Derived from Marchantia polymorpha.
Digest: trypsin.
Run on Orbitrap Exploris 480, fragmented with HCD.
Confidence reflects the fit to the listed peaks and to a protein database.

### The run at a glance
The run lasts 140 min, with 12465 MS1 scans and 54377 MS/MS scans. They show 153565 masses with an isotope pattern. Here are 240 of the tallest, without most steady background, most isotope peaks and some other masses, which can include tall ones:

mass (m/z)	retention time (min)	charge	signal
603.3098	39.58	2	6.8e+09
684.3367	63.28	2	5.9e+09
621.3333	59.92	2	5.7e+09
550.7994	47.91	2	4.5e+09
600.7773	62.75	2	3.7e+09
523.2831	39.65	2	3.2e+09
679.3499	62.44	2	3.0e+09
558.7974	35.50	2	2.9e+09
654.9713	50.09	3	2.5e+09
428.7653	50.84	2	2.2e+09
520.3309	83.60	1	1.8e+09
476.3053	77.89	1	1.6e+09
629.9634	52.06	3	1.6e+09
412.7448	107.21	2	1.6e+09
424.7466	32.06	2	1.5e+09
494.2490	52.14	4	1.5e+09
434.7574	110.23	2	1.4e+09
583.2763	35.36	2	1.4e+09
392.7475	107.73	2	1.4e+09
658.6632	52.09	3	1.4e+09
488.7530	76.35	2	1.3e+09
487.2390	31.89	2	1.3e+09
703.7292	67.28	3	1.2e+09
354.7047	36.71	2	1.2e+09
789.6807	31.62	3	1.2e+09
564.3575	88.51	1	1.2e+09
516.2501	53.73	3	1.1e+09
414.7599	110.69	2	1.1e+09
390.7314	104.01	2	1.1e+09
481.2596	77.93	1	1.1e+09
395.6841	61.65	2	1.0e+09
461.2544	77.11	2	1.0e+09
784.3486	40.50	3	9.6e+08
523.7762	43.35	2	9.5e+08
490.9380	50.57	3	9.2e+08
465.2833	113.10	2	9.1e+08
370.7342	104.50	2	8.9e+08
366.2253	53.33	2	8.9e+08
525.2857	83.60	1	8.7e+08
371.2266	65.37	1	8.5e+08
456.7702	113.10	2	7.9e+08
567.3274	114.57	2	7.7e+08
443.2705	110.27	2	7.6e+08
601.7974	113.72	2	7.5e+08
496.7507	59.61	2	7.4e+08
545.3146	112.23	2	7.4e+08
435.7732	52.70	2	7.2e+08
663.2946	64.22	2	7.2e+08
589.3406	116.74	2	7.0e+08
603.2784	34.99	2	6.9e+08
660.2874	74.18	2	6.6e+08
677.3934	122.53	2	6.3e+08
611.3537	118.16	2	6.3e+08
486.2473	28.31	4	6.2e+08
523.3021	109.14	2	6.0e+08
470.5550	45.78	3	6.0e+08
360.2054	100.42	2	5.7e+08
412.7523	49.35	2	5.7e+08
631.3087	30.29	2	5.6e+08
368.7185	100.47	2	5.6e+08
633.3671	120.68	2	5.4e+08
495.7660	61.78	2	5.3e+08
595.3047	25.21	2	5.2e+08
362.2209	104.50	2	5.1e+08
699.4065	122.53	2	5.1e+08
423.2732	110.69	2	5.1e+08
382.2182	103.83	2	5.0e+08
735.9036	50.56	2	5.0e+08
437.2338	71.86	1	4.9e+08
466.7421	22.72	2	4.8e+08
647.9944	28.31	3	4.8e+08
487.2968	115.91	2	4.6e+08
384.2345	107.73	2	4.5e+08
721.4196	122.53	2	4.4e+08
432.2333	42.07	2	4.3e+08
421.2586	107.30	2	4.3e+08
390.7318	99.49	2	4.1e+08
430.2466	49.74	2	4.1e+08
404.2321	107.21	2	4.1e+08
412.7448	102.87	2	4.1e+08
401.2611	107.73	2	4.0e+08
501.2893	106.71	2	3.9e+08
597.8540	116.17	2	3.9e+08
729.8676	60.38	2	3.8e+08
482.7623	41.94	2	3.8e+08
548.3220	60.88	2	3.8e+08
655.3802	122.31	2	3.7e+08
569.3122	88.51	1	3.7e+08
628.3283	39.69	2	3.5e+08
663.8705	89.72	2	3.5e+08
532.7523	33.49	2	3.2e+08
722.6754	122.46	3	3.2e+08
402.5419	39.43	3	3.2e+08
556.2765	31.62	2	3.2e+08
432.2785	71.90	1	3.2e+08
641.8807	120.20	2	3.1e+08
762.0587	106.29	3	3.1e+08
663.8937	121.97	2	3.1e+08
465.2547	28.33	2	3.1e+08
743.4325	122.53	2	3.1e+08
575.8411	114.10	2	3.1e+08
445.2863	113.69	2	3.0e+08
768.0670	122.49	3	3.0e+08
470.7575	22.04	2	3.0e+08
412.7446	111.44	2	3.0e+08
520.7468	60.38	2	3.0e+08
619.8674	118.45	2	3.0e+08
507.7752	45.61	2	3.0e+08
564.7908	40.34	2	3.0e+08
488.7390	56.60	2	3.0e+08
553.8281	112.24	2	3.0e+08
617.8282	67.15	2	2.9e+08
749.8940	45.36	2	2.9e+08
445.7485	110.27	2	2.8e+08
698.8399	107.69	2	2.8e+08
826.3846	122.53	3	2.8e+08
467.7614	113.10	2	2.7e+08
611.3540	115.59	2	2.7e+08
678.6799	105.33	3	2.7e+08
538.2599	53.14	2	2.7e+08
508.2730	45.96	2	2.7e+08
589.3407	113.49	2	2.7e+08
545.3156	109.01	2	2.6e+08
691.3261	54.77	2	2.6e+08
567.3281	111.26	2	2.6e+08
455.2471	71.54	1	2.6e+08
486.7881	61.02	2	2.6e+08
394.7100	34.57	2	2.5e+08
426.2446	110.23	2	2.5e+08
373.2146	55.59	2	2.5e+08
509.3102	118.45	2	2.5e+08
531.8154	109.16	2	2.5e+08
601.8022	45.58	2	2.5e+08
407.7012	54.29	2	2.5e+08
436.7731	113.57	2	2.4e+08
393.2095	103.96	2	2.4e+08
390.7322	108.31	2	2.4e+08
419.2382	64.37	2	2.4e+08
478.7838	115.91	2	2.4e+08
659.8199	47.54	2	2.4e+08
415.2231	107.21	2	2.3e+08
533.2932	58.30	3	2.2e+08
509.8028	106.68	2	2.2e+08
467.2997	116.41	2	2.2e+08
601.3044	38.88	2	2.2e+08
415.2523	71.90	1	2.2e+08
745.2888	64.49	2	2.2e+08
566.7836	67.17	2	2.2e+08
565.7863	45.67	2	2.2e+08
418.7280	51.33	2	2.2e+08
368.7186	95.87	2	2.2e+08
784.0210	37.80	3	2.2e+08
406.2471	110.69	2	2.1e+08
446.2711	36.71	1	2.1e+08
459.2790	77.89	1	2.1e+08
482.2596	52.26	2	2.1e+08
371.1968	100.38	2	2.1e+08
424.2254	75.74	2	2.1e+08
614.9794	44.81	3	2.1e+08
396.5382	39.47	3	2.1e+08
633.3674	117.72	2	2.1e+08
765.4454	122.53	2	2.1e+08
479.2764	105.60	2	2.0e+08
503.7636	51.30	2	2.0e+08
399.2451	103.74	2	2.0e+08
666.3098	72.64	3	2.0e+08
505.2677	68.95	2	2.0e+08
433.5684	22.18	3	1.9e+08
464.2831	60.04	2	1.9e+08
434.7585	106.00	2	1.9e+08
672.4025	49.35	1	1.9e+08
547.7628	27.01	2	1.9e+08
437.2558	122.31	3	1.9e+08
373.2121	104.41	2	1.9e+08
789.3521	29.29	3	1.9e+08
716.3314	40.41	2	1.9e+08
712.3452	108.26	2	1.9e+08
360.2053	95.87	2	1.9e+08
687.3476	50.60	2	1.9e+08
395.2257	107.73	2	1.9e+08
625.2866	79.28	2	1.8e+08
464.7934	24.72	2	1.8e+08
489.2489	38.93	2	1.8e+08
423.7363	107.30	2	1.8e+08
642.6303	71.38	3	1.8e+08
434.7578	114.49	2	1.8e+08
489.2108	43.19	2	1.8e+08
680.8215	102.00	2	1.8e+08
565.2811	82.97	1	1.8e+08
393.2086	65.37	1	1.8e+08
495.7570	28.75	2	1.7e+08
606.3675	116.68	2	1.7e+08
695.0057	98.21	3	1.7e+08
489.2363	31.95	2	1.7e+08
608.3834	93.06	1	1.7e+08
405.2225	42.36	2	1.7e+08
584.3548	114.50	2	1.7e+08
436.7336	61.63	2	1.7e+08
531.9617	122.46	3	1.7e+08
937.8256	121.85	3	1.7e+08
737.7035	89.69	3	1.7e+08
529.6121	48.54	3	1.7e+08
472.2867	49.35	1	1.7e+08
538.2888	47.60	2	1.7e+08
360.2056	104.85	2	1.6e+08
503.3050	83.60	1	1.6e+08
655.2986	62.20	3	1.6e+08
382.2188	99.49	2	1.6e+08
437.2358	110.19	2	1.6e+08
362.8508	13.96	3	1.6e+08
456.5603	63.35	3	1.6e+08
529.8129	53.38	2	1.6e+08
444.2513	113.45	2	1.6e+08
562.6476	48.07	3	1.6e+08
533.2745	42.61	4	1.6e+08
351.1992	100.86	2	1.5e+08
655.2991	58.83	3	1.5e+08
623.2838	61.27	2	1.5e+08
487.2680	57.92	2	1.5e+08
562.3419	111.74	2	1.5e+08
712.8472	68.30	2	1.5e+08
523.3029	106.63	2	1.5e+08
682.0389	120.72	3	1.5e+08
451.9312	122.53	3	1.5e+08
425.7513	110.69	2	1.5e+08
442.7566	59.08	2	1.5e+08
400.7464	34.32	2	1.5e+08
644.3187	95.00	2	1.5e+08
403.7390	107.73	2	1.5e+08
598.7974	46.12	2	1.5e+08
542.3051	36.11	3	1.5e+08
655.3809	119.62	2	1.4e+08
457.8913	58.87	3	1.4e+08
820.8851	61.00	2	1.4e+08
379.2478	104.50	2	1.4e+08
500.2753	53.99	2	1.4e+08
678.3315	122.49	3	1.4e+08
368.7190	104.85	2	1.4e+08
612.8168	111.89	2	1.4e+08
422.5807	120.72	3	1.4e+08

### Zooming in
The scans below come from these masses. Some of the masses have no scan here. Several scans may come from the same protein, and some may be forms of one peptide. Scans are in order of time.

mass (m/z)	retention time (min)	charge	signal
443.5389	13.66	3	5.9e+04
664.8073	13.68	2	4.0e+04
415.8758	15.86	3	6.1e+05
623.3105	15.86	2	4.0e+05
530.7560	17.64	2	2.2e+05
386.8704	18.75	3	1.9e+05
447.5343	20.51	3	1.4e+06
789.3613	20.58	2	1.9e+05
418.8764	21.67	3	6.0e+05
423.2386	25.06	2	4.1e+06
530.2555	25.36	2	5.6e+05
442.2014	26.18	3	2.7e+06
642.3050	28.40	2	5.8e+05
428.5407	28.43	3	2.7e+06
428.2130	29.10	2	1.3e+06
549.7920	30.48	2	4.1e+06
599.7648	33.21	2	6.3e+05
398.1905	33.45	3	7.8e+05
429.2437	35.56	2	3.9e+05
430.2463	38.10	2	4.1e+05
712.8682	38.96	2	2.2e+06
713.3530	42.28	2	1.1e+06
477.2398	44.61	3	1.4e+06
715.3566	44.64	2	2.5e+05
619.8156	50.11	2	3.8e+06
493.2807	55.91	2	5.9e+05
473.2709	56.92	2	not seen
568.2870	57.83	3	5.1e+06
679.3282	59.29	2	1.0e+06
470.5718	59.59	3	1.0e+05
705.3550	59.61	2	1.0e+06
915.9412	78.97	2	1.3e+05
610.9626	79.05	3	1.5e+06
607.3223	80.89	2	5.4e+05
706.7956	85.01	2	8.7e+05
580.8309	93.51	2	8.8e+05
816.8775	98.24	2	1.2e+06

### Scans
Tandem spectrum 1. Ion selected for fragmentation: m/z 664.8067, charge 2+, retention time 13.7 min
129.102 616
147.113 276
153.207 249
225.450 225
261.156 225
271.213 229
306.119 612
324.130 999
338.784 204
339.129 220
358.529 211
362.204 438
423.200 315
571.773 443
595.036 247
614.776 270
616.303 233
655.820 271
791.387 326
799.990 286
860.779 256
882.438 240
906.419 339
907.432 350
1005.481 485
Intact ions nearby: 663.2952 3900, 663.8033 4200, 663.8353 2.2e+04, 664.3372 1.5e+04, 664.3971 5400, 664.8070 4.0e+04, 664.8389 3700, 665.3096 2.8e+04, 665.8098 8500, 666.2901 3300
Marked peaks:
129.102,y1-H2O
147.113,y1
261.156,y2
306.119,b3-H2O
324.130,b3
362.204,y3
423.200,b4
571.773,y10^2
791.387,y7
906.419,y8
1005.481,y9
Rank 1: GEHVDQATETNK
How sure: high, 99%
From: leucine--tRNA ligase (Mp_3g22600, A0AAF6B3N6)

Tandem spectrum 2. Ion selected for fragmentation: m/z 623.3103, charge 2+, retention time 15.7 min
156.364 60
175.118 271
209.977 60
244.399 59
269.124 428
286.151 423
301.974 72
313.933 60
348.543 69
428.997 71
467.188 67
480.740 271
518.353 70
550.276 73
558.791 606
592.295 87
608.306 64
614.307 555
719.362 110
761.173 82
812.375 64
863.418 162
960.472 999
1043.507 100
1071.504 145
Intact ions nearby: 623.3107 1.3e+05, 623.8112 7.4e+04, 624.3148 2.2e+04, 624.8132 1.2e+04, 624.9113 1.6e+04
Marked peaks:
175.118,y1
269.124,b2-NH3
286.151,b2
480.740,y10^2
550.276,y11-NH3^2
558.791,y11^2
614.307,precursor-H2O^2
719.362,y7
863.418,y9
960.472,y10
1043.507,a11
1071.504,b11
Rank 1: ERPSGPSTSTAR
How sure: high, 99%
From: Casein kinase II subunit beta (AXG93_1817s1030, A0A176VJX7)

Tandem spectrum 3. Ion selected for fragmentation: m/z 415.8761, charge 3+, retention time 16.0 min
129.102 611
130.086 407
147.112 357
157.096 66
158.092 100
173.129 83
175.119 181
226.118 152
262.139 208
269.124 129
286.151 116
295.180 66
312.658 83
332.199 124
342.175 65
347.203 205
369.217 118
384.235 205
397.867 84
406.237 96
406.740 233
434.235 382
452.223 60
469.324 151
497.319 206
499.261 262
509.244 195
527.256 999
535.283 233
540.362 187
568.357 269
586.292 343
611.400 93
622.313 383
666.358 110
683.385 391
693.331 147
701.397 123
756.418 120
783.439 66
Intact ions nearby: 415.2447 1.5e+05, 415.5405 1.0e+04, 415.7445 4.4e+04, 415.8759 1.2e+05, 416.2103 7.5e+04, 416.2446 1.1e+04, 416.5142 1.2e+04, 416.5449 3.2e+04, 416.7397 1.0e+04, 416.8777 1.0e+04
Marked peaks:
158.092,y1-NH3
175.119,y1
269.124,b2-NH3
286.151,b2
312.658,b6^2
347.203,y3
434.235,y4
452.223,b4-H2O
499.261,a5
509.244,b5-H2O
527.256,b5
535.283,y5
622.313,y6
693.331,b7-H2O
Rank 1: ERPSGPSTSTAR
How sure: high, 99%
From: Casein kinase II subunit beta (AXG93_1817s1030, A0A176VJX7)
Looks chimeric with: RVQLADK, 2+, precursor 415.25. Ions: y1 147.112, y2 262.139, b3 384.235, b4 497.319, b5 568.357, b6 683.385

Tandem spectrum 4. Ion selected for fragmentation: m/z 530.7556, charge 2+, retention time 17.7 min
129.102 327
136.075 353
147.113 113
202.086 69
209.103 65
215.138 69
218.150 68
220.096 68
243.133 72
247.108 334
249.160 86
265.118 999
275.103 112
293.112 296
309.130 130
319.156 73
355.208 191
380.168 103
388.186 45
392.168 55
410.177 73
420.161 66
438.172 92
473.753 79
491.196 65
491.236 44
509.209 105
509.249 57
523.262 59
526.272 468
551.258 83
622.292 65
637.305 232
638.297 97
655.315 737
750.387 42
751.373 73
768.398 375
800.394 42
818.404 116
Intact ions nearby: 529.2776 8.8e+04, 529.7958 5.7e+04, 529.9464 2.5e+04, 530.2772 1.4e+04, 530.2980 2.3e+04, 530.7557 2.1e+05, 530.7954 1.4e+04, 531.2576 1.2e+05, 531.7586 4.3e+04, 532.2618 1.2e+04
Marked peaks:
129.102,y1-H2O
136.075,imm Y
147.113,y1
209.103,HA internal
215.138,IE-CO internal
218.150,y2
243.133,IE internal
265.118,a2
275.103,b2-H2O
293.112,b2
309.130,GNH internal
319.156,y6-H2O^2
355.208,y3
380.168,GNHA internal
388.186,b3-H2O
438.172,EGNH internal
509.249,y5-NH3
526.272,y5
637.305,y6-H2O
655.315,y6
750.387,y7-H2O
751.373,y7-NH3
768.398,y7
Rank 1: EYIEGNHAK
How sure: high, 99%
From: 3-oxo-5-alpha-steroid 4-dehydrogenase C-terminal domain-containing protein (Mp_1g18200, A0AAF6ARH1)

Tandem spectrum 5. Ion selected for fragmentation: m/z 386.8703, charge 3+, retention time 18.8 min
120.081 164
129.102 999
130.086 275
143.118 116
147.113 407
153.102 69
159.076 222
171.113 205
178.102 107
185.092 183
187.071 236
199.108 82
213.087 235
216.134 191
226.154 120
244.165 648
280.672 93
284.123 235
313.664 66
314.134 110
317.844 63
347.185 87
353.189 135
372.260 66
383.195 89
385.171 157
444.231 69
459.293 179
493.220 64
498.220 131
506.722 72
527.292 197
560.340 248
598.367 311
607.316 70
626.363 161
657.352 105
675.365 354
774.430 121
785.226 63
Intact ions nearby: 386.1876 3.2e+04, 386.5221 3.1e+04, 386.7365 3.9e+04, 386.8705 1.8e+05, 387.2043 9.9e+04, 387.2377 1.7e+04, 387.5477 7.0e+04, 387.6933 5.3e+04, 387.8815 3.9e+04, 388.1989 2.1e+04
Marked peaks:
129.102,y1-H2O
130.086,y1-NH3
147.113,y1
159.076,DA-CO internal
171.113,a2
185.092,PD-CO internal
187.071,DA internal
199.108,b2
213.087,PD internal
216.134,SK internal
226.154,y2-H2O
244.165,y2
280.672,y5^2
284.123,PDA internal
314.134,b3
353.189,y10^3
372.260,y3
383.195,PDAV internal
385.171,b4
459.293,y4
498.220,PDAVD internal
560.340,y5
657.352,y6-H2O
675.365,y6
774.430,y7
Rank 1: TPDAVDTSKPK
How sure: high, 99%
From: leucine--tRNA ligase (Mp_3g22600, A0AAF6B3N6)

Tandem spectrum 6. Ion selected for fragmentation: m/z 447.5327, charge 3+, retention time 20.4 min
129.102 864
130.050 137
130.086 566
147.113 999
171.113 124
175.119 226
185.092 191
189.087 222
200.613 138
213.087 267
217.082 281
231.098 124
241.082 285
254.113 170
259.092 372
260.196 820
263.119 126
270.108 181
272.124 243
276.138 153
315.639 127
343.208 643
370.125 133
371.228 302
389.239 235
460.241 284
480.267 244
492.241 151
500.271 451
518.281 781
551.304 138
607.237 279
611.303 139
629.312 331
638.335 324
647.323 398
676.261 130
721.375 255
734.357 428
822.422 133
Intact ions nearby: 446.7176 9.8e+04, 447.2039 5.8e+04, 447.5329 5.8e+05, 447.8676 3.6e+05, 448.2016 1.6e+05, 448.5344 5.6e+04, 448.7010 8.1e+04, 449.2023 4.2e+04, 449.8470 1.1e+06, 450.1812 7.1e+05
Marked peaks:
129.102,y1-H2O
130.086,y1-NH3
147.113,y1
189.087,DT-CO internal
217.082,DT internal
231.098,EE-CO internal
241.082,EE-H2O internal
259.092,EE internal
260.196,y2
276.138,b2
371.228,y3-H2O
389.239,y3
500.271,y4-H2O
518.281,y4
607.237,b5
629.312,y5-H2O
647.323,y5
676.261,b6-H2O
734.357,y6
Rank 1: M[Oxidation]KDTDSEEELK
How sure: high, 99%
From: EF-hand domain-containing protein (Mp_1g00920, A0AAF6AK43)

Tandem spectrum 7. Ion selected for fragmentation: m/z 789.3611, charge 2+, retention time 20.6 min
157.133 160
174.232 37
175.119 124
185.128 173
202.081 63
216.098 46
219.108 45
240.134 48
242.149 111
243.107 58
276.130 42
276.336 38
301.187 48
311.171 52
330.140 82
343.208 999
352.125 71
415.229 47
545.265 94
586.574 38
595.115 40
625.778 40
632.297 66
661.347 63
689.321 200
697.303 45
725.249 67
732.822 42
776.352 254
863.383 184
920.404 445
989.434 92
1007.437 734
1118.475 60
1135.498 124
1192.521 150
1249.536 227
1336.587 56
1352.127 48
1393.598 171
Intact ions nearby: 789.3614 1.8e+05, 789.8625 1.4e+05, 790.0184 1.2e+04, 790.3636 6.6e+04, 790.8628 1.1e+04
Marked peaks:
157.133,a2
175.119,y1
185.128,b2
202.081,GSG internal
216.098,QS internal
242.149,b3
243.107,GGQ internal
311.171,b4-H2O
330.140,SGGQ internal
343.208,y3
545.265,y5
632.297,y6
689.321,y7
697.303,y16^2
732.822,y17^2
776.352,y8
863.383,y9
920.404,y10
989.434,y11-H2O
1007.437,y11
1118.475,y12-NH3
1135.498,y12
1192.521,y13
1249.536,y14
1393.598,y16
Rank 1: LAGSGGQSGSSGSSDPAR
How sure: high, 99%
From: Uncharacterized protein (AXG93_1881s1330, A0A176W5G0)

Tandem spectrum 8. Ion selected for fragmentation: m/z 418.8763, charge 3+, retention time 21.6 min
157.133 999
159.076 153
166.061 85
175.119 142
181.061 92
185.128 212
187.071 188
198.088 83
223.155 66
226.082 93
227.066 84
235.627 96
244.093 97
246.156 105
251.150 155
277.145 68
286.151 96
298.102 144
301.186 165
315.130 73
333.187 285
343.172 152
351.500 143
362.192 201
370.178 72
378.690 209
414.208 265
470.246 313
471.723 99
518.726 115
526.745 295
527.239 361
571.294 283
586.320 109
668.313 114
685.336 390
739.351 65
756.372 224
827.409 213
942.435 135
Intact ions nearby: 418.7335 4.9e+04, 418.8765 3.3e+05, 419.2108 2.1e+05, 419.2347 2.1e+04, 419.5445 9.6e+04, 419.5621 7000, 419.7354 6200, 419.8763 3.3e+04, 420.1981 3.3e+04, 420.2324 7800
Marked peaks:
157.133,a2
159.076,SA internal
175.119,y1
185.128,b2
187.071,DA internal
235.627,y4^2
244.093,QD internal
246.156,y2
277.145,y5-H2O^2
286.151,y5^2
315.130,QDA internal
333.187,y3
343.172,y6^2
370.178,y7-NH3^2
378.690,y7^2
414.208,y8^2
470.246,y4
471.723,y9^2
526.745,y10-H2O^2
527.239,y10-NH3^2
571.294,y5
668.313,y6-NH3
685.336,y6
739.351,y7-NH3
756.372,y7
827.409,y8
942.435,y9
Rank 1: ALQDAANTHSAR
How sure: high, 99%
From: TMPIT-like protein (AXG93_2423s1310, A0A176VQG6)

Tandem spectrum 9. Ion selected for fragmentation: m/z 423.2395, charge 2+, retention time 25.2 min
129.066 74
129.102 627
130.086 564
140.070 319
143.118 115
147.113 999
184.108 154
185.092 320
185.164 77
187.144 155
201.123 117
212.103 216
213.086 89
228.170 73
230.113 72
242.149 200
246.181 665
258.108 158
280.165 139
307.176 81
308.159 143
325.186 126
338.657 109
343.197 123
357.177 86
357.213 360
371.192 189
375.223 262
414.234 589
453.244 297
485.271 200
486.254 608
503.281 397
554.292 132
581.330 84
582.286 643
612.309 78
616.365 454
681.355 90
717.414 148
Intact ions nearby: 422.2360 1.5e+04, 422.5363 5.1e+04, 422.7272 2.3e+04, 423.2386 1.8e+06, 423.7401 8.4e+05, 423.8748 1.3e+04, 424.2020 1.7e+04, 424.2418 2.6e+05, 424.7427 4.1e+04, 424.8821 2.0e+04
Marked peaks:
129.102,y1-H2O
130.086,y1-NH3
147.113,y1
212.103,b2-H2O
213.086,b2-NH3
228.170,y2-H2O
230.113,b2
242.149,LQ internal
246.181,y2
258.108,QE internal
325.186,b3-H2O
343.197,b3
357.177,QEV internal
357.213,y3-H2O
371.192,LQE internal
375.223,y3
414.234,precursor-H2O^2
453.244,b4-H2O
485.271,y4-H2O
486.254,y4-NH3
503.281,y4
582.286,b5-H2O
616.365,y5
681.355,b6-H2O
717.414,y6
Rank 1: QTLQEVK
How sure: high, 99%
From: Transmembrane protein (Mp_6g14800, A0AAF6BS42)

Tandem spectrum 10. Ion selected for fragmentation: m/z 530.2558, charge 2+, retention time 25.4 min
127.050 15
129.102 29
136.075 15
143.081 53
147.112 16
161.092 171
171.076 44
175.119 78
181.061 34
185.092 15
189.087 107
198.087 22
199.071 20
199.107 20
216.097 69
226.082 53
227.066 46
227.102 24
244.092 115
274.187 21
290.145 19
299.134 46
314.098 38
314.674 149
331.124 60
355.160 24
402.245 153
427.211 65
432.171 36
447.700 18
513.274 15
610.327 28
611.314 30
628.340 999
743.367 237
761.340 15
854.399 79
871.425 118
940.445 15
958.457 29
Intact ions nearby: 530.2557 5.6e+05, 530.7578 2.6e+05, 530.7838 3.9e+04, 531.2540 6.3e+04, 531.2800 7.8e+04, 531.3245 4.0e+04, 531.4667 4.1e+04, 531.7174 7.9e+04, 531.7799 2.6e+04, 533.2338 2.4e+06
Marked peaks:
161.092,a2
171.076,b2-H2O
175.119,y1
189.087,b2
198.087,SQ-H2O internal
199.107,PE-CO internal
216.097,SQ internal
227.102,PE internal
244.092,QD internal
274.187,y2
299.134,b3-H2O
314.674,y6^2
331.124,SQD internal
355.160,PEGA internal
402.245,y4
427.211,y8-H2O^2
432.171,b4
513.274,y5-H2O
610.327,y6-H2O
611.314,y6-NH3
628.340,y6
743.367,y7
854.399,y8-NH3
871.425,y8
940.445,y9-H2O
958.457,y9
Rank 1: TSQDPEGAVR
How sure: high, 99%
From: Exocyst complex component Sec8 (AXG93_197s1040, A0A176VWR5)

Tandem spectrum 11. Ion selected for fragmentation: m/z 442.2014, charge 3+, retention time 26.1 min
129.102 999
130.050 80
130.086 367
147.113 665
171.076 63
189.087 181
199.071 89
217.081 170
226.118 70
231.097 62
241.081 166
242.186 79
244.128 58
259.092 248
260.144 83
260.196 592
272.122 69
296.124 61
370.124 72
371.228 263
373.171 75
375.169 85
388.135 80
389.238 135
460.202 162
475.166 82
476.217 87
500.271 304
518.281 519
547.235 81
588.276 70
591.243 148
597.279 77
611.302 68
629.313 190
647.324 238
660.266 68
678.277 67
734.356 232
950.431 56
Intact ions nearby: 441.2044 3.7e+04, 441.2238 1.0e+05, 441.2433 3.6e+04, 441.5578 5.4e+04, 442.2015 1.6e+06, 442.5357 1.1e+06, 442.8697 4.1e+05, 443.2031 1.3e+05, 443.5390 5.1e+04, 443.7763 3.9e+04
Against scan 6, the neutral mass is about 15.99 Da lighter. Recurring here: scan 6's y1, y2, y3, y4, y5 and y6. Moved by the same mass: that scan's b2 to 260.144, b5 to 591.243.
Marked peaks:
129.102,y1-H2O
130.086,y1-NH3
147.113,y1
189.087,DT-CO internal
199.071,DT-H2O internal
217.081,DT internal
231.097,EE-CO internal
241.081,EE-H2O internal
242.186,y2-H2O
244.128,KD internal
259.092,EE internal
260.144,b2
260.196,y2
296.124,b5^2
370.124,EEE-H2O internal
371.228,y3-H2O
375.169,b3
388.135,EEE internal
389.238,y3
460.202,KDTD internal
475.166,SEEE internal
476.217,b4
500.271,y4-H2O
518.281,y4
588.276,y10-H2O^2
591.243,b5
597.279,y10^2
629.313,y5-H2O
647.324,y5
660.266,b6-H2O
678.277,b6
734.356,y6
950.431,y8
Rank 1: MKDTDSEEELK
How sure: high, 99%
From: EF-hand domain-containing protein (Mp_1g00920, A0AAF6AK43)

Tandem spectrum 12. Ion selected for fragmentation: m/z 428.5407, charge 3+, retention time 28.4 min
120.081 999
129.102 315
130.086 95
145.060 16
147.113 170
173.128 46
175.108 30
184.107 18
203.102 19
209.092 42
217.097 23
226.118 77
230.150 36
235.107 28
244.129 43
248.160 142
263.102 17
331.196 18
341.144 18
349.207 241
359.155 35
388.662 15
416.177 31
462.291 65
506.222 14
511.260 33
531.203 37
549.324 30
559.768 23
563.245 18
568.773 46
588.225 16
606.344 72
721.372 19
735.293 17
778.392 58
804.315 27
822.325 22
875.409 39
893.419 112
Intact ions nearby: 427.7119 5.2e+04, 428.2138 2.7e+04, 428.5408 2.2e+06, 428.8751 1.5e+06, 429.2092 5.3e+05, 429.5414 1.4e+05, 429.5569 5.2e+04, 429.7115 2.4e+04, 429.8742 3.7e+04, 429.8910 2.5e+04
Marked peaks:
120.081,imm F
129.102,y1-H2O
130.086,y1-NH3
145.060,GS internal
147.113,y1
175.108,y3^2
203.102,TT internal
230.150,y2-H2O
235.107,a2
244.129,DK internal
248.160,y2
263.102,b2
331.196,y3-H2O
349.207,y3
359.155,DKD internal
416.177,DKDG internal
462.291,y4
506.222,b4
511.260,y10^2
549.324,y5
559.768,y11-H2O^2
563.245,b5
568.773,y11^2
606.344,y6
721.372,y7
735.293,b7
778.392,y8
804.315,b8-H2O
822.325,b8
875.409,y9-H2O
893.419,y9
Rank 1: FDKDGDGSITTK
How sure: high, 99%
From: EF-hand domain-containing protein (Mp_1g00920, A0AAF6AK43)

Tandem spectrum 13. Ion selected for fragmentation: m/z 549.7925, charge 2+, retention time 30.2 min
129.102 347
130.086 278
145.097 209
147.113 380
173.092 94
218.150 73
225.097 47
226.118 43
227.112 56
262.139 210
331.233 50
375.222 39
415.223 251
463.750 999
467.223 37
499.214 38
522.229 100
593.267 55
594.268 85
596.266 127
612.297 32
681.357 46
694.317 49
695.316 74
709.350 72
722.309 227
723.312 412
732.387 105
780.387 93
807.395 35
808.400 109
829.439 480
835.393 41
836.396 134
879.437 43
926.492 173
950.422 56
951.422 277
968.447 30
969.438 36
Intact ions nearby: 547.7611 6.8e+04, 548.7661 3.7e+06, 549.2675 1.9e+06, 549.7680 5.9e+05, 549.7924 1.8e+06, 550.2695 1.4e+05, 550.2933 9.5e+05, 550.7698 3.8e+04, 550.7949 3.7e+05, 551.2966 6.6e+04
Marked peaks:
129.102,y1-H2O
130.086,y1-NH3
145.097,a2
147.113,y1
173.092,b2
218.150,y2
331.233,y3
415.223,y8^2
463.750,y9^2
467.223,PPSNA internal
499.214,PSNAE internal
596.266,PPSNAE internal
612.297,PSNAEL internal
732.387,y7
829.439,y8
926.492,y9
Rank 1: TAPPSNAELAK
How sure: high, 99%
From: Chlorophyll a-b binding protein, chloroplastic (AXG93_3036s1330, A0A176WA68)
Looks chimeric with: SRYDAELDK, 2+, precursor 548.77. Ions: y2 262.139, y3 375.222, b4 522.229, b5 593.267, b6 722.309, b7 835.393, b8 950.422

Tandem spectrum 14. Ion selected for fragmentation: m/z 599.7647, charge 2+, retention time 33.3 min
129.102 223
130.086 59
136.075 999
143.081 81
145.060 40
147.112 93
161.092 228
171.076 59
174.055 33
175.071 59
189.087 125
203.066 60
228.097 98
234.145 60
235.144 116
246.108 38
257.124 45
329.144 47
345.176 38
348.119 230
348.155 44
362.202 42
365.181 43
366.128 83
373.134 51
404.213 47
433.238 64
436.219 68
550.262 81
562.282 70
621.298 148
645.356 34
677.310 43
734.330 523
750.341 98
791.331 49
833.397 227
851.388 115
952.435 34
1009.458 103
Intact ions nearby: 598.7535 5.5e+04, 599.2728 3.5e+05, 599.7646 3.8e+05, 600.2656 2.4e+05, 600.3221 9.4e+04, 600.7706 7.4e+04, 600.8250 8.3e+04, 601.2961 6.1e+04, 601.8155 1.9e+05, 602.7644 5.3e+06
Marked peaks: nothing assigned
Rank 1: not identified

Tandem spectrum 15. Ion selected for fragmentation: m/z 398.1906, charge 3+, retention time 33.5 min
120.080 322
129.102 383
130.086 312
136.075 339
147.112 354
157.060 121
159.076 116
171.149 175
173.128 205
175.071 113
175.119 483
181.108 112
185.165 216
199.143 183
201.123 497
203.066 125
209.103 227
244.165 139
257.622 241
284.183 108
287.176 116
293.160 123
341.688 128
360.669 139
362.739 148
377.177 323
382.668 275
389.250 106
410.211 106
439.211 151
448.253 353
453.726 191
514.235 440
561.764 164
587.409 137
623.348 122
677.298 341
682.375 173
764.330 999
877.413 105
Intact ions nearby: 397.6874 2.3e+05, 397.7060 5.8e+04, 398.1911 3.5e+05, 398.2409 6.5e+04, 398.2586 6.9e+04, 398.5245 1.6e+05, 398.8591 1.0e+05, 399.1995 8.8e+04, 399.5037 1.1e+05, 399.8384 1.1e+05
Marked peaks:
136.075,imm Y
173.128,a2
175.071,SD-CO internal
175.119,y1
201.123,b2
203.066,SD internal
257.622,y4^2
377.177,y3
382.668,y6^2
439.211,y7^2
514.235,y4
677.298,y5
764.330,y6
877.413,y7
Rank 1: LSDISYHSDR
How sure: high, 99%
From: Uncharacterized protein (AXG93_531s1040, A0A176VQQ1)

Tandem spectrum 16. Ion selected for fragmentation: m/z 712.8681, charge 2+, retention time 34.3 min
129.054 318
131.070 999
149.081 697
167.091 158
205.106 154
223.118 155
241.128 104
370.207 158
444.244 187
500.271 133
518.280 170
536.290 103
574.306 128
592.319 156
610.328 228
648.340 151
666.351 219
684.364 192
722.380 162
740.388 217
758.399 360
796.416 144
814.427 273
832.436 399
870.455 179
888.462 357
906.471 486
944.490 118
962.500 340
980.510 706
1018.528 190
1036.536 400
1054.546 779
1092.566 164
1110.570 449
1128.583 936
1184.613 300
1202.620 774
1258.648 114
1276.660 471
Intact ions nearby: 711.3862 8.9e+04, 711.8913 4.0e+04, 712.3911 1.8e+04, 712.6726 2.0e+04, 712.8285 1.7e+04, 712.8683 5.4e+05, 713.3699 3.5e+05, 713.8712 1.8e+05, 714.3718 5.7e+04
Marked peaks: nothing assigned
Rank 1: no reliable match

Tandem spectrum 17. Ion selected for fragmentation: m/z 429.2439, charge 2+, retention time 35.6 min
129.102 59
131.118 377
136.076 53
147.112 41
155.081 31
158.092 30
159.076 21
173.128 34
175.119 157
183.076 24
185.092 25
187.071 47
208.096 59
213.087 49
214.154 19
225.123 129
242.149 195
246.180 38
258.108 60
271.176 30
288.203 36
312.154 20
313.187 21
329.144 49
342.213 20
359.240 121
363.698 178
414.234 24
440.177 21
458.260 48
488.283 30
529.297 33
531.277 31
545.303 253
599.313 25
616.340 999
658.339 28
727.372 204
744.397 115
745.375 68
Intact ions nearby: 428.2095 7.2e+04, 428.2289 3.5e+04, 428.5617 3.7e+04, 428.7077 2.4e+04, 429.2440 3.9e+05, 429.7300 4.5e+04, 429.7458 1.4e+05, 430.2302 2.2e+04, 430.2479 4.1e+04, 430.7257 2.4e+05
Marked peaks:
158.092,y1-NH3
159.076,GE-CO internal
175.119,y1
187.071,GE internal
214.154,a2
225.123,b2-NH3
242.149,b2
258.108,AGE internal
271.176,y2-NH3
288.203,y2
313.187,b3
329.144,AGEA internal
342.213,y3-NH3
359.240,y3
363.698,y7-H2O^2
488.283,y4
545.303,y5
599.313,y6-NH3
616.340,y6
727.372,y7-NH3
744.397,y7
Rank 1: LQAGEALR
How sure: high, 99%
From: GRIP domain-containing protein (AXG93_2079s1100, A0A176VTI5)

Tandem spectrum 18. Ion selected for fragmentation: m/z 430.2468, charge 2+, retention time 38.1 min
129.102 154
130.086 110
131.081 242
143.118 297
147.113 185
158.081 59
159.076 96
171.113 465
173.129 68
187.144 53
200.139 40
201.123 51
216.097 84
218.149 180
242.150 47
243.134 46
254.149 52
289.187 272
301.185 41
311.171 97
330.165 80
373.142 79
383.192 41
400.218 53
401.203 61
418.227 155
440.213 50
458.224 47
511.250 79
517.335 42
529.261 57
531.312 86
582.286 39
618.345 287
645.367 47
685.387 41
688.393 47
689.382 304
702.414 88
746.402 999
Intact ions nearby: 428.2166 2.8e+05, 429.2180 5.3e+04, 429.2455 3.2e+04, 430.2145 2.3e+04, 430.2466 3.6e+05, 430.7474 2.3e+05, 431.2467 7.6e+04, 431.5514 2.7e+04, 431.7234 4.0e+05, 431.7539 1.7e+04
Marked peaks:
129.102,y1-H2O
130.086,y1-NH3
131.081,AS-CO internal
143.118,a2
147.113,y1
159.076,AS internal
171.113,b2
200.139,y2-H2O
201.123,y2-NH3
216.097,GAS internal
218.149,y2
242.150,b3
243.134,LE internal
289.187,y3
311.171,b4-H2O
330.165,SLE internal
400.218,y4-H2O
401.203,y4-NH3
418.227,y4
531.312,y5
618.345,y6
689.382,y7
746.402,y8
Rank 1: LGASLEAAK
How sure: high, 99%
From: GRIP domain-containing protein (AXG93_2079s1100, A0A176VTI5)

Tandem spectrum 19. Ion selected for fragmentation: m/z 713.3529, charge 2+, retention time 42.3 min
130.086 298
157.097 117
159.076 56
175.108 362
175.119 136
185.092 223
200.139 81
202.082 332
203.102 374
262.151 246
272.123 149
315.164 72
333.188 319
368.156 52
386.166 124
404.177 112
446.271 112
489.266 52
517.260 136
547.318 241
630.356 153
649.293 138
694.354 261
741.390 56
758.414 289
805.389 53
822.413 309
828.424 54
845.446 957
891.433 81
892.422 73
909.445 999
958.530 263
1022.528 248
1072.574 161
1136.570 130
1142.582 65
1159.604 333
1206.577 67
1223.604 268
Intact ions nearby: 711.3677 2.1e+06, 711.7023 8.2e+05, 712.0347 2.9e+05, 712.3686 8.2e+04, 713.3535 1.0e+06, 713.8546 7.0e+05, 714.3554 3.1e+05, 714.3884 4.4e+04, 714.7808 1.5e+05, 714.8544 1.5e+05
Marked peaks:
159.076,AS internal
175.108,a2
175.119,y1
185.092,b2-H2O
202.082,SN internal
203.102,b2
262.151,y2
272.123,b3-H2O
315.164,SNL internal
333.188,y3
386.166,b4-H2O
404.177,b4
446.271,y4
489.266,a5
517.260,b5
547.318,y5
630.356,y6-CH4SO
694.354,y6
758.414,y7-CH4SO
805.389,y7-NH3
822.413,y7
845.446,y8-CH4SO
891.433,y8-H2O
892.422,y8-NH3
909.445,y8
958.530,y9-CH4SO
1022.528,y9
1072.574,y10-CH4SO
1136.570,y10
1159.604,y11-CH4SO
1206.577,y11-NH3
1223.604,y11
Rank 1: TTSNLSQM[Oxidation]TLASR
How sure: high, 99%
From: Transmembrane protein (Mp_6g14800, A0AAF6BS42)

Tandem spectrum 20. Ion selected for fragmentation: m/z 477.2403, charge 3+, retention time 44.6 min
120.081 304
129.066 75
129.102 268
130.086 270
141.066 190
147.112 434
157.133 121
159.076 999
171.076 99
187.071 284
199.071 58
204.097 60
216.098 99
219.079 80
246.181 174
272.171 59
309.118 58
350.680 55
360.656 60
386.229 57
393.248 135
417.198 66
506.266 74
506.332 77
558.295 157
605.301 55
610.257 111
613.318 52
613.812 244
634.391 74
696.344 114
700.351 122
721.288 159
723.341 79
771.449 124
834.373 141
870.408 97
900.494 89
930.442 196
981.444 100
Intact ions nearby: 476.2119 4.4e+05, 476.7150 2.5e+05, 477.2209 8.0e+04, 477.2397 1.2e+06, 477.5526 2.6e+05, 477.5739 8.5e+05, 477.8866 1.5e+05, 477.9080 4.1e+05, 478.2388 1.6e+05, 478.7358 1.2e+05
Marked peaks:
120.081,imm F
129.102,y1-H2O
130.086,y1-NH3
147.112,y1
159.076,a2
187.071,b2
216.098,QS internal
246.181,y2
386.229,y6^2
393.248,y3
506.266,y8-NH3^2
506.332,y4
558.295,y9^2
613.318,y10-H2O^2
613.812,y10-NH3^2
634.391,y5
771.449,y6
900.494,y7
Rank 1: DAQSQEHQIFVK
How sure: high, 99%
From: PGG domain-containing protein (AXG93_3384s1430, A0A176WF08)

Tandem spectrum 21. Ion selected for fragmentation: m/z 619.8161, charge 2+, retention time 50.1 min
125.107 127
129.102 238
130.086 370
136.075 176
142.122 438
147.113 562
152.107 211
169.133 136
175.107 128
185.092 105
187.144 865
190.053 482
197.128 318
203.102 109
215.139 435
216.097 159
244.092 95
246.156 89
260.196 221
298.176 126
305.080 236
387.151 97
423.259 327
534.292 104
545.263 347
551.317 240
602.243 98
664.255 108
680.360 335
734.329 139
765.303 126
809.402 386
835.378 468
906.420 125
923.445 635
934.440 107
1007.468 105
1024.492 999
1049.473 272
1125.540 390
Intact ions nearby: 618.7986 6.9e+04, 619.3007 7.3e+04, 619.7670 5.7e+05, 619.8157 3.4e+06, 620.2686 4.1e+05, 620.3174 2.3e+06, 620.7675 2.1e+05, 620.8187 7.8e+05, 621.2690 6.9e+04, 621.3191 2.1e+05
Marked peaks:
129.102,y1-H2O
130.086,y1-NH3
136.075,imm Y
147.113,y1
175.107,TT-CO internal
185.092,TT-H2O internal
187.144,a2
197.128,b2-H2O
203.102,TT internal
215.139,b2
216.097,TN internal
244.092,NE internal
260.196,y2
298.176,b3-H2O
387.151,EEQ internal
423.259,y3
534.292,y4-NH3
551.317,y4
680.360,y5
809.402,y6
906.420,y7-NH3
923.445,y7
1007.468,y8-NH3
1024.492,y8
1125.540,y9
Rank 1: LTTNEEQYIK
How sure: high, 99%
From: Transmembrane protein (Mp_6g14800, A0AAF6BS42)

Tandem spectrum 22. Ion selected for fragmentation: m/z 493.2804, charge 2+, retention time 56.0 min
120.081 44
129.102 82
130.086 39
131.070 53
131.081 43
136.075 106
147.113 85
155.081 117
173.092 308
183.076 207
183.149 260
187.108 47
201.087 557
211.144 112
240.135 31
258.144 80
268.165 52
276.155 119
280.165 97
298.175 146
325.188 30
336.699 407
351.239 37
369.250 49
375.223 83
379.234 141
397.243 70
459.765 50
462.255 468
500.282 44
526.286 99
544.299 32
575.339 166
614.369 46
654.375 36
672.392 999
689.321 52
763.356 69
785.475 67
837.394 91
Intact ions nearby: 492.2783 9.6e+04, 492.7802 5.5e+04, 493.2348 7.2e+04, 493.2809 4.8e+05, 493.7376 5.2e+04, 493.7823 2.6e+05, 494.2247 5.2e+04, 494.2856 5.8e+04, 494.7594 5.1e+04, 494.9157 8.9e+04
Marked peaks:
129.102,y1-H2O
130.086,y1-NH3
147.113,y1
173.092,a2
183.076,b2-H2O
183.149,IP-CO internal
187.108,SV internal
201.087,b2
211.144,IP internal
258.144,y2-H2O
276.155,y2
280.165,PIS-H2O internal
298.175,PIS internal
336.699,y6^2
375.223,y3
397.243,PISV internal
462.255,y4
526.286,PISVE internal
575.339,y5
654.375,y6-H2O
672.392,y6
785.475,y7
Rank 1: EAIPISVEK
How sure: high, 99%
From: Uncharacterized protein (AXG93_531s1040, A0A176VQQ1)

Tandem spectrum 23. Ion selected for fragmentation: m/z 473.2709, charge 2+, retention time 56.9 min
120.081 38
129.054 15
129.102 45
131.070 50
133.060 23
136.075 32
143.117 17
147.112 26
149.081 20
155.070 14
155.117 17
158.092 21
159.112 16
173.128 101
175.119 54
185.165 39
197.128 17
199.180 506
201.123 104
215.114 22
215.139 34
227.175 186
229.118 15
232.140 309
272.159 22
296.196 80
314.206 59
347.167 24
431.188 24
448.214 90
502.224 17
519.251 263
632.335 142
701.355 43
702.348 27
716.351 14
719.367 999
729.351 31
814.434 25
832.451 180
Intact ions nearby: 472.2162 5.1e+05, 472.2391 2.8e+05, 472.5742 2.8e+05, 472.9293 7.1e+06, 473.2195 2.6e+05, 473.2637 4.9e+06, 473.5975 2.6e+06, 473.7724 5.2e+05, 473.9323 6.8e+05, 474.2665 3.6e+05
Marked peaks:
158.092,y1-NH3
173.128,LS-CO internal
175.119,y1
199.180,a2
201.123,LS internal
215.114,y2-NH3
227.175,b2
232.140,y2
272.159,SLA internal
296.196,b3-H2O
314.206,b3
347.167,y3
431.188,y4-NH3
448.214,y4
502.224,y5-NH3
519.251,y5
632.335,y6
701.355,y7-H2O
719.367,y7
814.434,y8-H2O
832.451,y8
Rank 1: ILSLATDGR
How sure: high, 99%
From: Casein kinase II subunit beta (AXG93_1817s1030, A0A176VJX7)

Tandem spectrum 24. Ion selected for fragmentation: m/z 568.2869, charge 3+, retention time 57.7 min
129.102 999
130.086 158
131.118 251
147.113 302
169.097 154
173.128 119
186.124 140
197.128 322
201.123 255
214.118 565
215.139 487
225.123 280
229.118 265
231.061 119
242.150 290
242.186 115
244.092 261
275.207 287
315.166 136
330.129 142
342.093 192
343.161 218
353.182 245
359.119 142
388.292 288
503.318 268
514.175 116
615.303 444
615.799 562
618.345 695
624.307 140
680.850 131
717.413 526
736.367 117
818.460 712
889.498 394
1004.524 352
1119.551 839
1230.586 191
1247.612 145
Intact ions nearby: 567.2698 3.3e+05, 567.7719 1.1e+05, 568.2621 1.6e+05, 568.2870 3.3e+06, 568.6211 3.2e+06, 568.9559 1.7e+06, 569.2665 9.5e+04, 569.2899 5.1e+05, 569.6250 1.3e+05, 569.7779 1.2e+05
Marked peaks:
129.102,y1-H2O
130.086,y1-NH3
147.113,y1
173.128,TV-CO internal
186.124,a3
201.123,TV internal
214.118,b3
229.118,VE internal
231.061,DD internal
242.150,LQ internal
242.186,LK internal
244.092,QD internal
275.207,y2
315.166,a4
330.129,VDD internal
343.161,b4
359.119,QDD internal
388.292,y3
503.318,y4
615.303,y11-H2O^2
615.799,y11-NH3^2
618.345,y5
624.307,y11^2
680.850,y12^2
717.413,y6
736.367,y13-H2O^2
818.460,y7
889.498,y8
1004.524,y9
1119.551,y10
1230.586,y11-NH3
1247.612,y11
Rank 1: GGVELQDDATVDDLKK
How sure: high, 99%
From: 3-oxo-5-alpha-steroid 4-dehydrogenase C-terminal domain-containing protein (Mp_1g18200, A0AAF6ARH1)

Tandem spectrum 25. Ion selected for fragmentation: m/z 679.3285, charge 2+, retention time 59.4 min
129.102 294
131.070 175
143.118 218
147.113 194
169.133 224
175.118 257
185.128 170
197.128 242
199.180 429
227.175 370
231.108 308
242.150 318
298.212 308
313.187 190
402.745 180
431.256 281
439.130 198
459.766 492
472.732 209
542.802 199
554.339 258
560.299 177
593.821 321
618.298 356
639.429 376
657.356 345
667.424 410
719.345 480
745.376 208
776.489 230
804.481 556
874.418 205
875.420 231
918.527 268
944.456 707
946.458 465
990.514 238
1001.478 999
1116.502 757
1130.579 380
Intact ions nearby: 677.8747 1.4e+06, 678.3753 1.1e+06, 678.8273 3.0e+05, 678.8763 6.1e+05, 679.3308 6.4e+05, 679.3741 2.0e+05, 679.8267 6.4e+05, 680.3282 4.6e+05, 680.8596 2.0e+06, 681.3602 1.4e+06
Marked peaks:
175.118,y1
242.150,b3
472.732,y7^2
618.298,y4
719.345,y5
944.456,y7
1001.478,y8
1116.502,y9
Rank 1: AGIDGPQTWQER
How sure: high, 99%
From: GYF domain-containing protein (AXG93_1231s1160, A0A176VRI1)

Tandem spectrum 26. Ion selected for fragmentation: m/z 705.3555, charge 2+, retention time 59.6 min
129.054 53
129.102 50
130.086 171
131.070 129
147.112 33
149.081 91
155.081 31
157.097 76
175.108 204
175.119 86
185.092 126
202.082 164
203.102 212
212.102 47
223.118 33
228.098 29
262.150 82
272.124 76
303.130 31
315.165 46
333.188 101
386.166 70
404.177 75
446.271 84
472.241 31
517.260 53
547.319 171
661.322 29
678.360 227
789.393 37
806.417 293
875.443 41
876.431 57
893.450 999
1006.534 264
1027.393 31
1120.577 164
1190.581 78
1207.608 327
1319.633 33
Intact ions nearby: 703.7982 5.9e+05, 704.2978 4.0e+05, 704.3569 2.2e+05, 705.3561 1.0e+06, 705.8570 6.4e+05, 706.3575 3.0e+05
Compared with scan 19, this peptide measures about 15.99 Da lighter. Shared peaks include scan 19's b2, b4, b5, y1, y2, y3, y4 and y5. Moved by the same mass: that scan's y6 to 678.360, y7 to 806.417, y8 to 893.450, y9 to 1006.534, y10 to 1120.577.
Marked peaks:
175.108,a2
175.119,y1
185.092,b2-H2O
202.082,SN internal
203.102,b2
262.150,y2
272.124,b3-H2O
303.130,TSN internal
315.165,SNL internal
333.188,y3
386.166,b4-H2O
404.177,b4
446.271,y4
517.260,b5
547.319,y5
678.360,y6
789.393,y7-NH3
806.417,y7
875.443,y8-H2O
876.431,y8-NH3
893.450,y8
1006.534,y9
1120.577,y10
1190.581,y11-NH3
1207.608,y11
Rank 1: TTSNLSQMTLASR
How sure: high, 99%
From: Transmembrane protein (Mp_6g14800, A0AAF6BS42)

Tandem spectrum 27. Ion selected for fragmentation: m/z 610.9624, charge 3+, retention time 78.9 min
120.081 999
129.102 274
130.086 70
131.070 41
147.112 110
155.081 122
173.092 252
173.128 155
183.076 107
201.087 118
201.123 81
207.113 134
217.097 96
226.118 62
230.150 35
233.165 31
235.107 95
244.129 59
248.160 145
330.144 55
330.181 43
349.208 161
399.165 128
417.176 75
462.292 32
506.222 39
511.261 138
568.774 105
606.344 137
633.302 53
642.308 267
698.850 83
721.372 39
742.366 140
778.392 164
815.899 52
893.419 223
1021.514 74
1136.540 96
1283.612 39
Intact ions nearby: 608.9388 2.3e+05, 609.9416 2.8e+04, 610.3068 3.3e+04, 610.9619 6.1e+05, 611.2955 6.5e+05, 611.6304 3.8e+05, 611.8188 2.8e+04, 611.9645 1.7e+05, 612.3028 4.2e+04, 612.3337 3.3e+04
Against scan 12, this peptide measures about 547.27 Da heavier. Shared peaks include scan 12's y3, y4, y6, y7, y8, y9, y10^2 and y11^2.
Marked peaks:
120.081,imm F
129.102,y1-H2O
130.086,y1-NH3
147.112,y1
173.092,a2
173.128,SL-CO internal
183.076,b2-H2O
201.087,b2
201.123,SL internal
207.113,FS-CO internal
217.097,FS-H2O internal
230.150,y2-H2O
235.107,FS internal
244.129,DK internal
248.160,y2
330.144,b3-H2O
349.208,y3
417.176,b4-H2O
462.292,y4
506.222,FDKD internal
511.261,y10^2
568.774,y11^2
606.344,y6
633.302,y12-H2O^2
642.308,y12^2
698.850,y13^2
721.372,y7
742.366,y14^2
778.392,y8
815.899,y15^2
893.419,y9
1021.514,y10
1136.540,y11
1283.612,y12
Rank 1: EAFSLFDKDGDGSITTK
How sure: high, 99%
From: EF-hand domain-containing protein (Mp_1g00920, A0AAF6AK43)

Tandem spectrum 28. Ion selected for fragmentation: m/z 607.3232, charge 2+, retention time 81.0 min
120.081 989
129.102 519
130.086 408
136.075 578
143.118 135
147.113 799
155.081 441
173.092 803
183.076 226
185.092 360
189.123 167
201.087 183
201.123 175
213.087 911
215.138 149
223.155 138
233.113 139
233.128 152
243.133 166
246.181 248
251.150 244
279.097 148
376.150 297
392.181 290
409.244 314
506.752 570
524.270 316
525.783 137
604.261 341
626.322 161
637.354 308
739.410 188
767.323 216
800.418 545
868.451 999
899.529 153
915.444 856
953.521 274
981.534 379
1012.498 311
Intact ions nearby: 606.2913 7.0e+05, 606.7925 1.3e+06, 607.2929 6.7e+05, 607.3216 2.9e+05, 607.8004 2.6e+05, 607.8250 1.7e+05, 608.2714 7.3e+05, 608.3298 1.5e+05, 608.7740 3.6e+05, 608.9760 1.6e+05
Marked peaks: nothing assigned
Rank 1: unknown

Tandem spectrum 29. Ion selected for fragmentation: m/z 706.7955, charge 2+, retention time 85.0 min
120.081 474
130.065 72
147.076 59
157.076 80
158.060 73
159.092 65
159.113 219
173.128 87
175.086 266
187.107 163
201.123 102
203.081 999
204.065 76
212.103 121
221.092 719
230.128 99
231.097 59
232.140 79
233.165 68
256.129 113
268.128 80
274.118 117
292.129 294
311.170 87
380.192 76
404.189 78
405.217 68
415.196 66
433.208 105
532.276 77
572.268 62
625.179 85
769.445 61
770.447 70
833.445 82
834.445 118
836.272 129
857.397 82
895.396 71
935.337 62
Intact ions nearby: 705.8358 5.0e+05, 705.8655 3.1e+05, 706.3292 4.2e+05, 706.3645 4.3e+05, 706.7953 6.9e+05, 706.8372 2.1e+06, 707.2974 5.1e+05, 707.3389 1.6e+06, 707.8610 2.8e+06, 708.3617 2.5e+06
Marked peaks: nothing assigned
Rank 1: none found

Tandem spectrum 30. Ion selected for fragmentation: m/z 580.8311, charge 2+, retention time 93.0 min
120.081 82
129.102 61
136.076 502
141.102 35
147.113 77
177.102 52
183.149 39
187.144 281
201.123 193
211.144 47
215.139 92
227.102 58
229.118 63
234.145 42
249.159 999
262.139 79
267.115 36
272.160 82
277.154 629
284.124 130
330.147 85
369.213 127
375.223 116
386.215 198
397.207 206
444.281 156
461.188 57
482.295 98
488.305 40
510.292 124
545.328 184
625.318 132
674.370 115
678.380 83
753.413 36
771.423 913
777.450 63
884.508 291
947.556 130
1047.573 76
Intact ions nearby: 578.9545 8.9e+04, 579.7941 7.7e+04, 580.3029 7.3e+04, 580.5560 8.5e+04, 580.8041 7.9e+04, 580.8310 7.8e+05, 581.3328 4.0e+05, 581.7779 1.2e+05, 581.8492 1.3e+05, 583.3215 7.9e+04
Marked peaks:
129.102,y1-H2O
136.076,imm Y
147.113,y1
183.149,LP-CO internal
201.123,LD-CO internal
211.144,LP internal
227.102,PE internal
229.118,LD internal
249.159,a2
262.139,y2
277.154,b2
284.124,PEG internal
375.223,y3
386.215,y7^2
397.207,LPEG internal
488.305,y4
510.292,PEGLL internal
545.328,y5
625.318,PEGLLD internal
674.370,y6
753.413,y7-H2O
771.423,y7
884.508,y8
1047.573,y9
Rank 1: IYLPEGLLDK
How sure: high, 99%
From: Chlorophyll a-b binding protein, chloroplastic (AXG93_3036s1330, A0A176WA68)
Looks chimeric with: TLGLVSFPISK, 2+, precursor 581.35. Ions: b2 215.139, y2 234.145, b3 272.160, y4 444.281, y6 678.380, y7 777.450, y9 947.556

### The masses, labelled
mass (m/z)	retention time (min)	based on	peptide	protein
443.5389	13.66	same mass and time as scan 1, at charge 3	GEHVDQATETNK	leucine--tRNA ligase (A0AAF6B3N6)
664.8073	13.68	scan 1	GEHVDQATETNK	leucine--tRNA ligase (A0AAF6B3N6)
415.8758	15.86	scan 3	ERPSGPSTSTAR	Casein kinase II subunit beta (A0A176VJX7)
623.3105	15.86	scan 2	ERPSGPSTSTAR	Casein kinase II subunit beta (A0A176VJX7)
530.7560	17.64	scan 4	EYIEGNHAK	3-oxo-5-alpha-steroid 4-dehydrogenase C-terminal domain-containing protein (A0AAF6ARH1)
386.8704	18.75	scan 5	TPDAVDTSKPK	leucine--tRNA ligase (A0AAF6B3N6)
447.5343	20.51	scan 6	M[Oxidation]KDTDSEEELK	EF-hand domain-containing protein (A0AAF6AK43)
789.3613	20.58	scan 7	LAGSGGQSGSSGSSDPAR	Uncharacterized protein (A0A176W5G0)
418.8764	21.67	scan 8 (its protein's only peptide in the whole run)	ALQDAANTHSAR	TMPIT-like protein (A0A176VQG6) (rests on one peptide)
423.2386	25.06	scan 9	QTLQEVK	Transmembrane protein (A0AAF6BS42)
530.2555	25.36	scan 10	TSQDPEGAVR	Exocyst complex component Sec8 (A0A176VWR5)
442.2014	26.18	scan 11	MKDTDSEEELK	EF-hand domain-containing protein (A0AAF6AK43)
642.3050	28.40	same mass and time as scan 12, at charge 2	FDKDGDGSITTK	EF-hand domain-containing protein (A0AAF6AK43)
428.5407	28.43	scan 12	FDKDGDGSITTK	EF-hand domain-containing protein (A0AAF6AK43)
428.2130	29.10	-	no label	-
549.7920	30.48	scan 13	TAPPSNAELAK	Chlorophyll a-b binding protein, chloroplastic (A0A176WA68)
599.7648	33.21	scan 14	no label	-
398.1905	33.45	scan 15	LSDISYHSDR	Uncharacterized protein (A0A176VQQ1)
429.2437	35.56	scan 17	LQAGEALR	GRIP domain-containing protein (A0A176VTI5)
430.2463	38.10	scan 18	LGASLEAAK	GRIP domain-containing protein (A0A176VTI5)
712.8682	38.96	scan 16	no label	-
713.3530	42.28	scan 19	TTSNLSQM[Oxidation]TLASR	Transmembrane protein (A0AAF6BS42)
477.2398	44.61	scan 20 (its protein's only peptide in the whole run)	DAQSQEHQIFVK	PGG domain-containing protein (A0A176WF08) (rests on one peptide)
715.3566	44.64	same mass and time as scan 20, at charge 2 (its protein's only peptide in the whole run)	DAQSQEHQIFVK	PGG domain-containing protein (A0A176WF08) (rests on one peptide)
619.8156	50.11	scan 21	LTTNEEQYIK	Transmembrane protein (A0AAF6BS42)
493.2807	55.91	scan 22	EAIPISVEK	Uncharacterized protein (A0A176VQQ1)
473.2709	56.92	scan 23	ILSLATDGR	Casein kinase II subunit beta (A0A176VJX7)
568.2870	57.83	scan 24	GGVELQDDATVDDLKK	3-oxo-5-alpha-steroid 4-dehydrogenase C-terminal domain-containing protein (A0AAF6ARH1)
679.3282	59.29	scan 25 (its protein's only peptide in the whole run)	AGIDGPQTWQER	GYF domain-containing protein (A0A176VRI1) (rests on one peptide)
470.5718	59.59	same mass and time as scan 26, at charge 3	TTSNLSQMTLASR	Transmembrane protein (A0AAF6BS42)
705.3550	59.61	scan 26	TTSNLSQMTLASR	Transmembrane protein (A0AAF6BS42)
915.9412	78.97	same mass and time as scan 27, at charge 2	EAFSLFDKDGDGSITTK	EF-hand domain-containing protein (A0AAF6AK43)
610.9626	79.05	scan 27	EAFSLFDKDGDGSITTK	EF-hand domain-containing protein (A0AAF6AK43)
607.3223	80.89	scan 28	no label	-
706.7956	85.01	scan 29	no label	-
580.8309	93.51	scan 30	IYLPEGLLDK	Chlorophyll a-b binding protein, chloroplastic (A0A176WA68)
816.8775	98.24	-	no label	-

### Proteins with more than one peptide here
- Scans 1 and 5: 2 peptides of leucine--tRNA ligase (Mp_3g22600, A0AAF6B3N6). These scans cover residues 127-138 and 163-173 of its 1019 residues.
- Scans 2, 3 and 23: 2 peptides of Casein kinase II subunit beta (AXG93_1817s1030, A0A176VJX7). These scans cover residues 6-14 and 55-66 of its 234 residues.
- Scans 4 and 24: 2 peptides of 3-oxo-5-alpha-steroid 4-dehydrogenase C-terminal domain-containing protein (Mp_1g18200, A0AAF6ARH1). These scans cover residues 16-31 and 69-77 of its 308 residues.
- Scans 6, 11, 12 and 27: 3 peptides of EF-hand domain-containing protein (Mp_1g00920, A0AAF6AK43). These scans cover residues 15-31 and 77-87 of its 149 residues.
- Scans 9, 19, 21 and 26: 3 peptides of Transmembrane protein (Mp_6g14800, A0AAF6BS42). These scans cover residues 376-388, 392-398 and 505-514 of its 606 residues.
- Scans 13 and 30: 2 peptides of Chlorophyll a-b binding protein, chloroplastic (AXG93_3036s1330, A0A176WA68). These scans cover residues 58-68 and 76-85 of its 290 residues.
- Scans 15 and 22: 2 peptides of Uncharacterized protein (AXG93_531s1040, A0A176VQQ1). These scans cover residues 458-467 and 1031-1039 of its 1457 residues.
- Scans 17 and 18: 2 peptides of GRIP domain-containing protein (AXG93_2079s1100, A0A176VTI5). These scans cover residues 582-589 and 715-723 of its 1162 residues.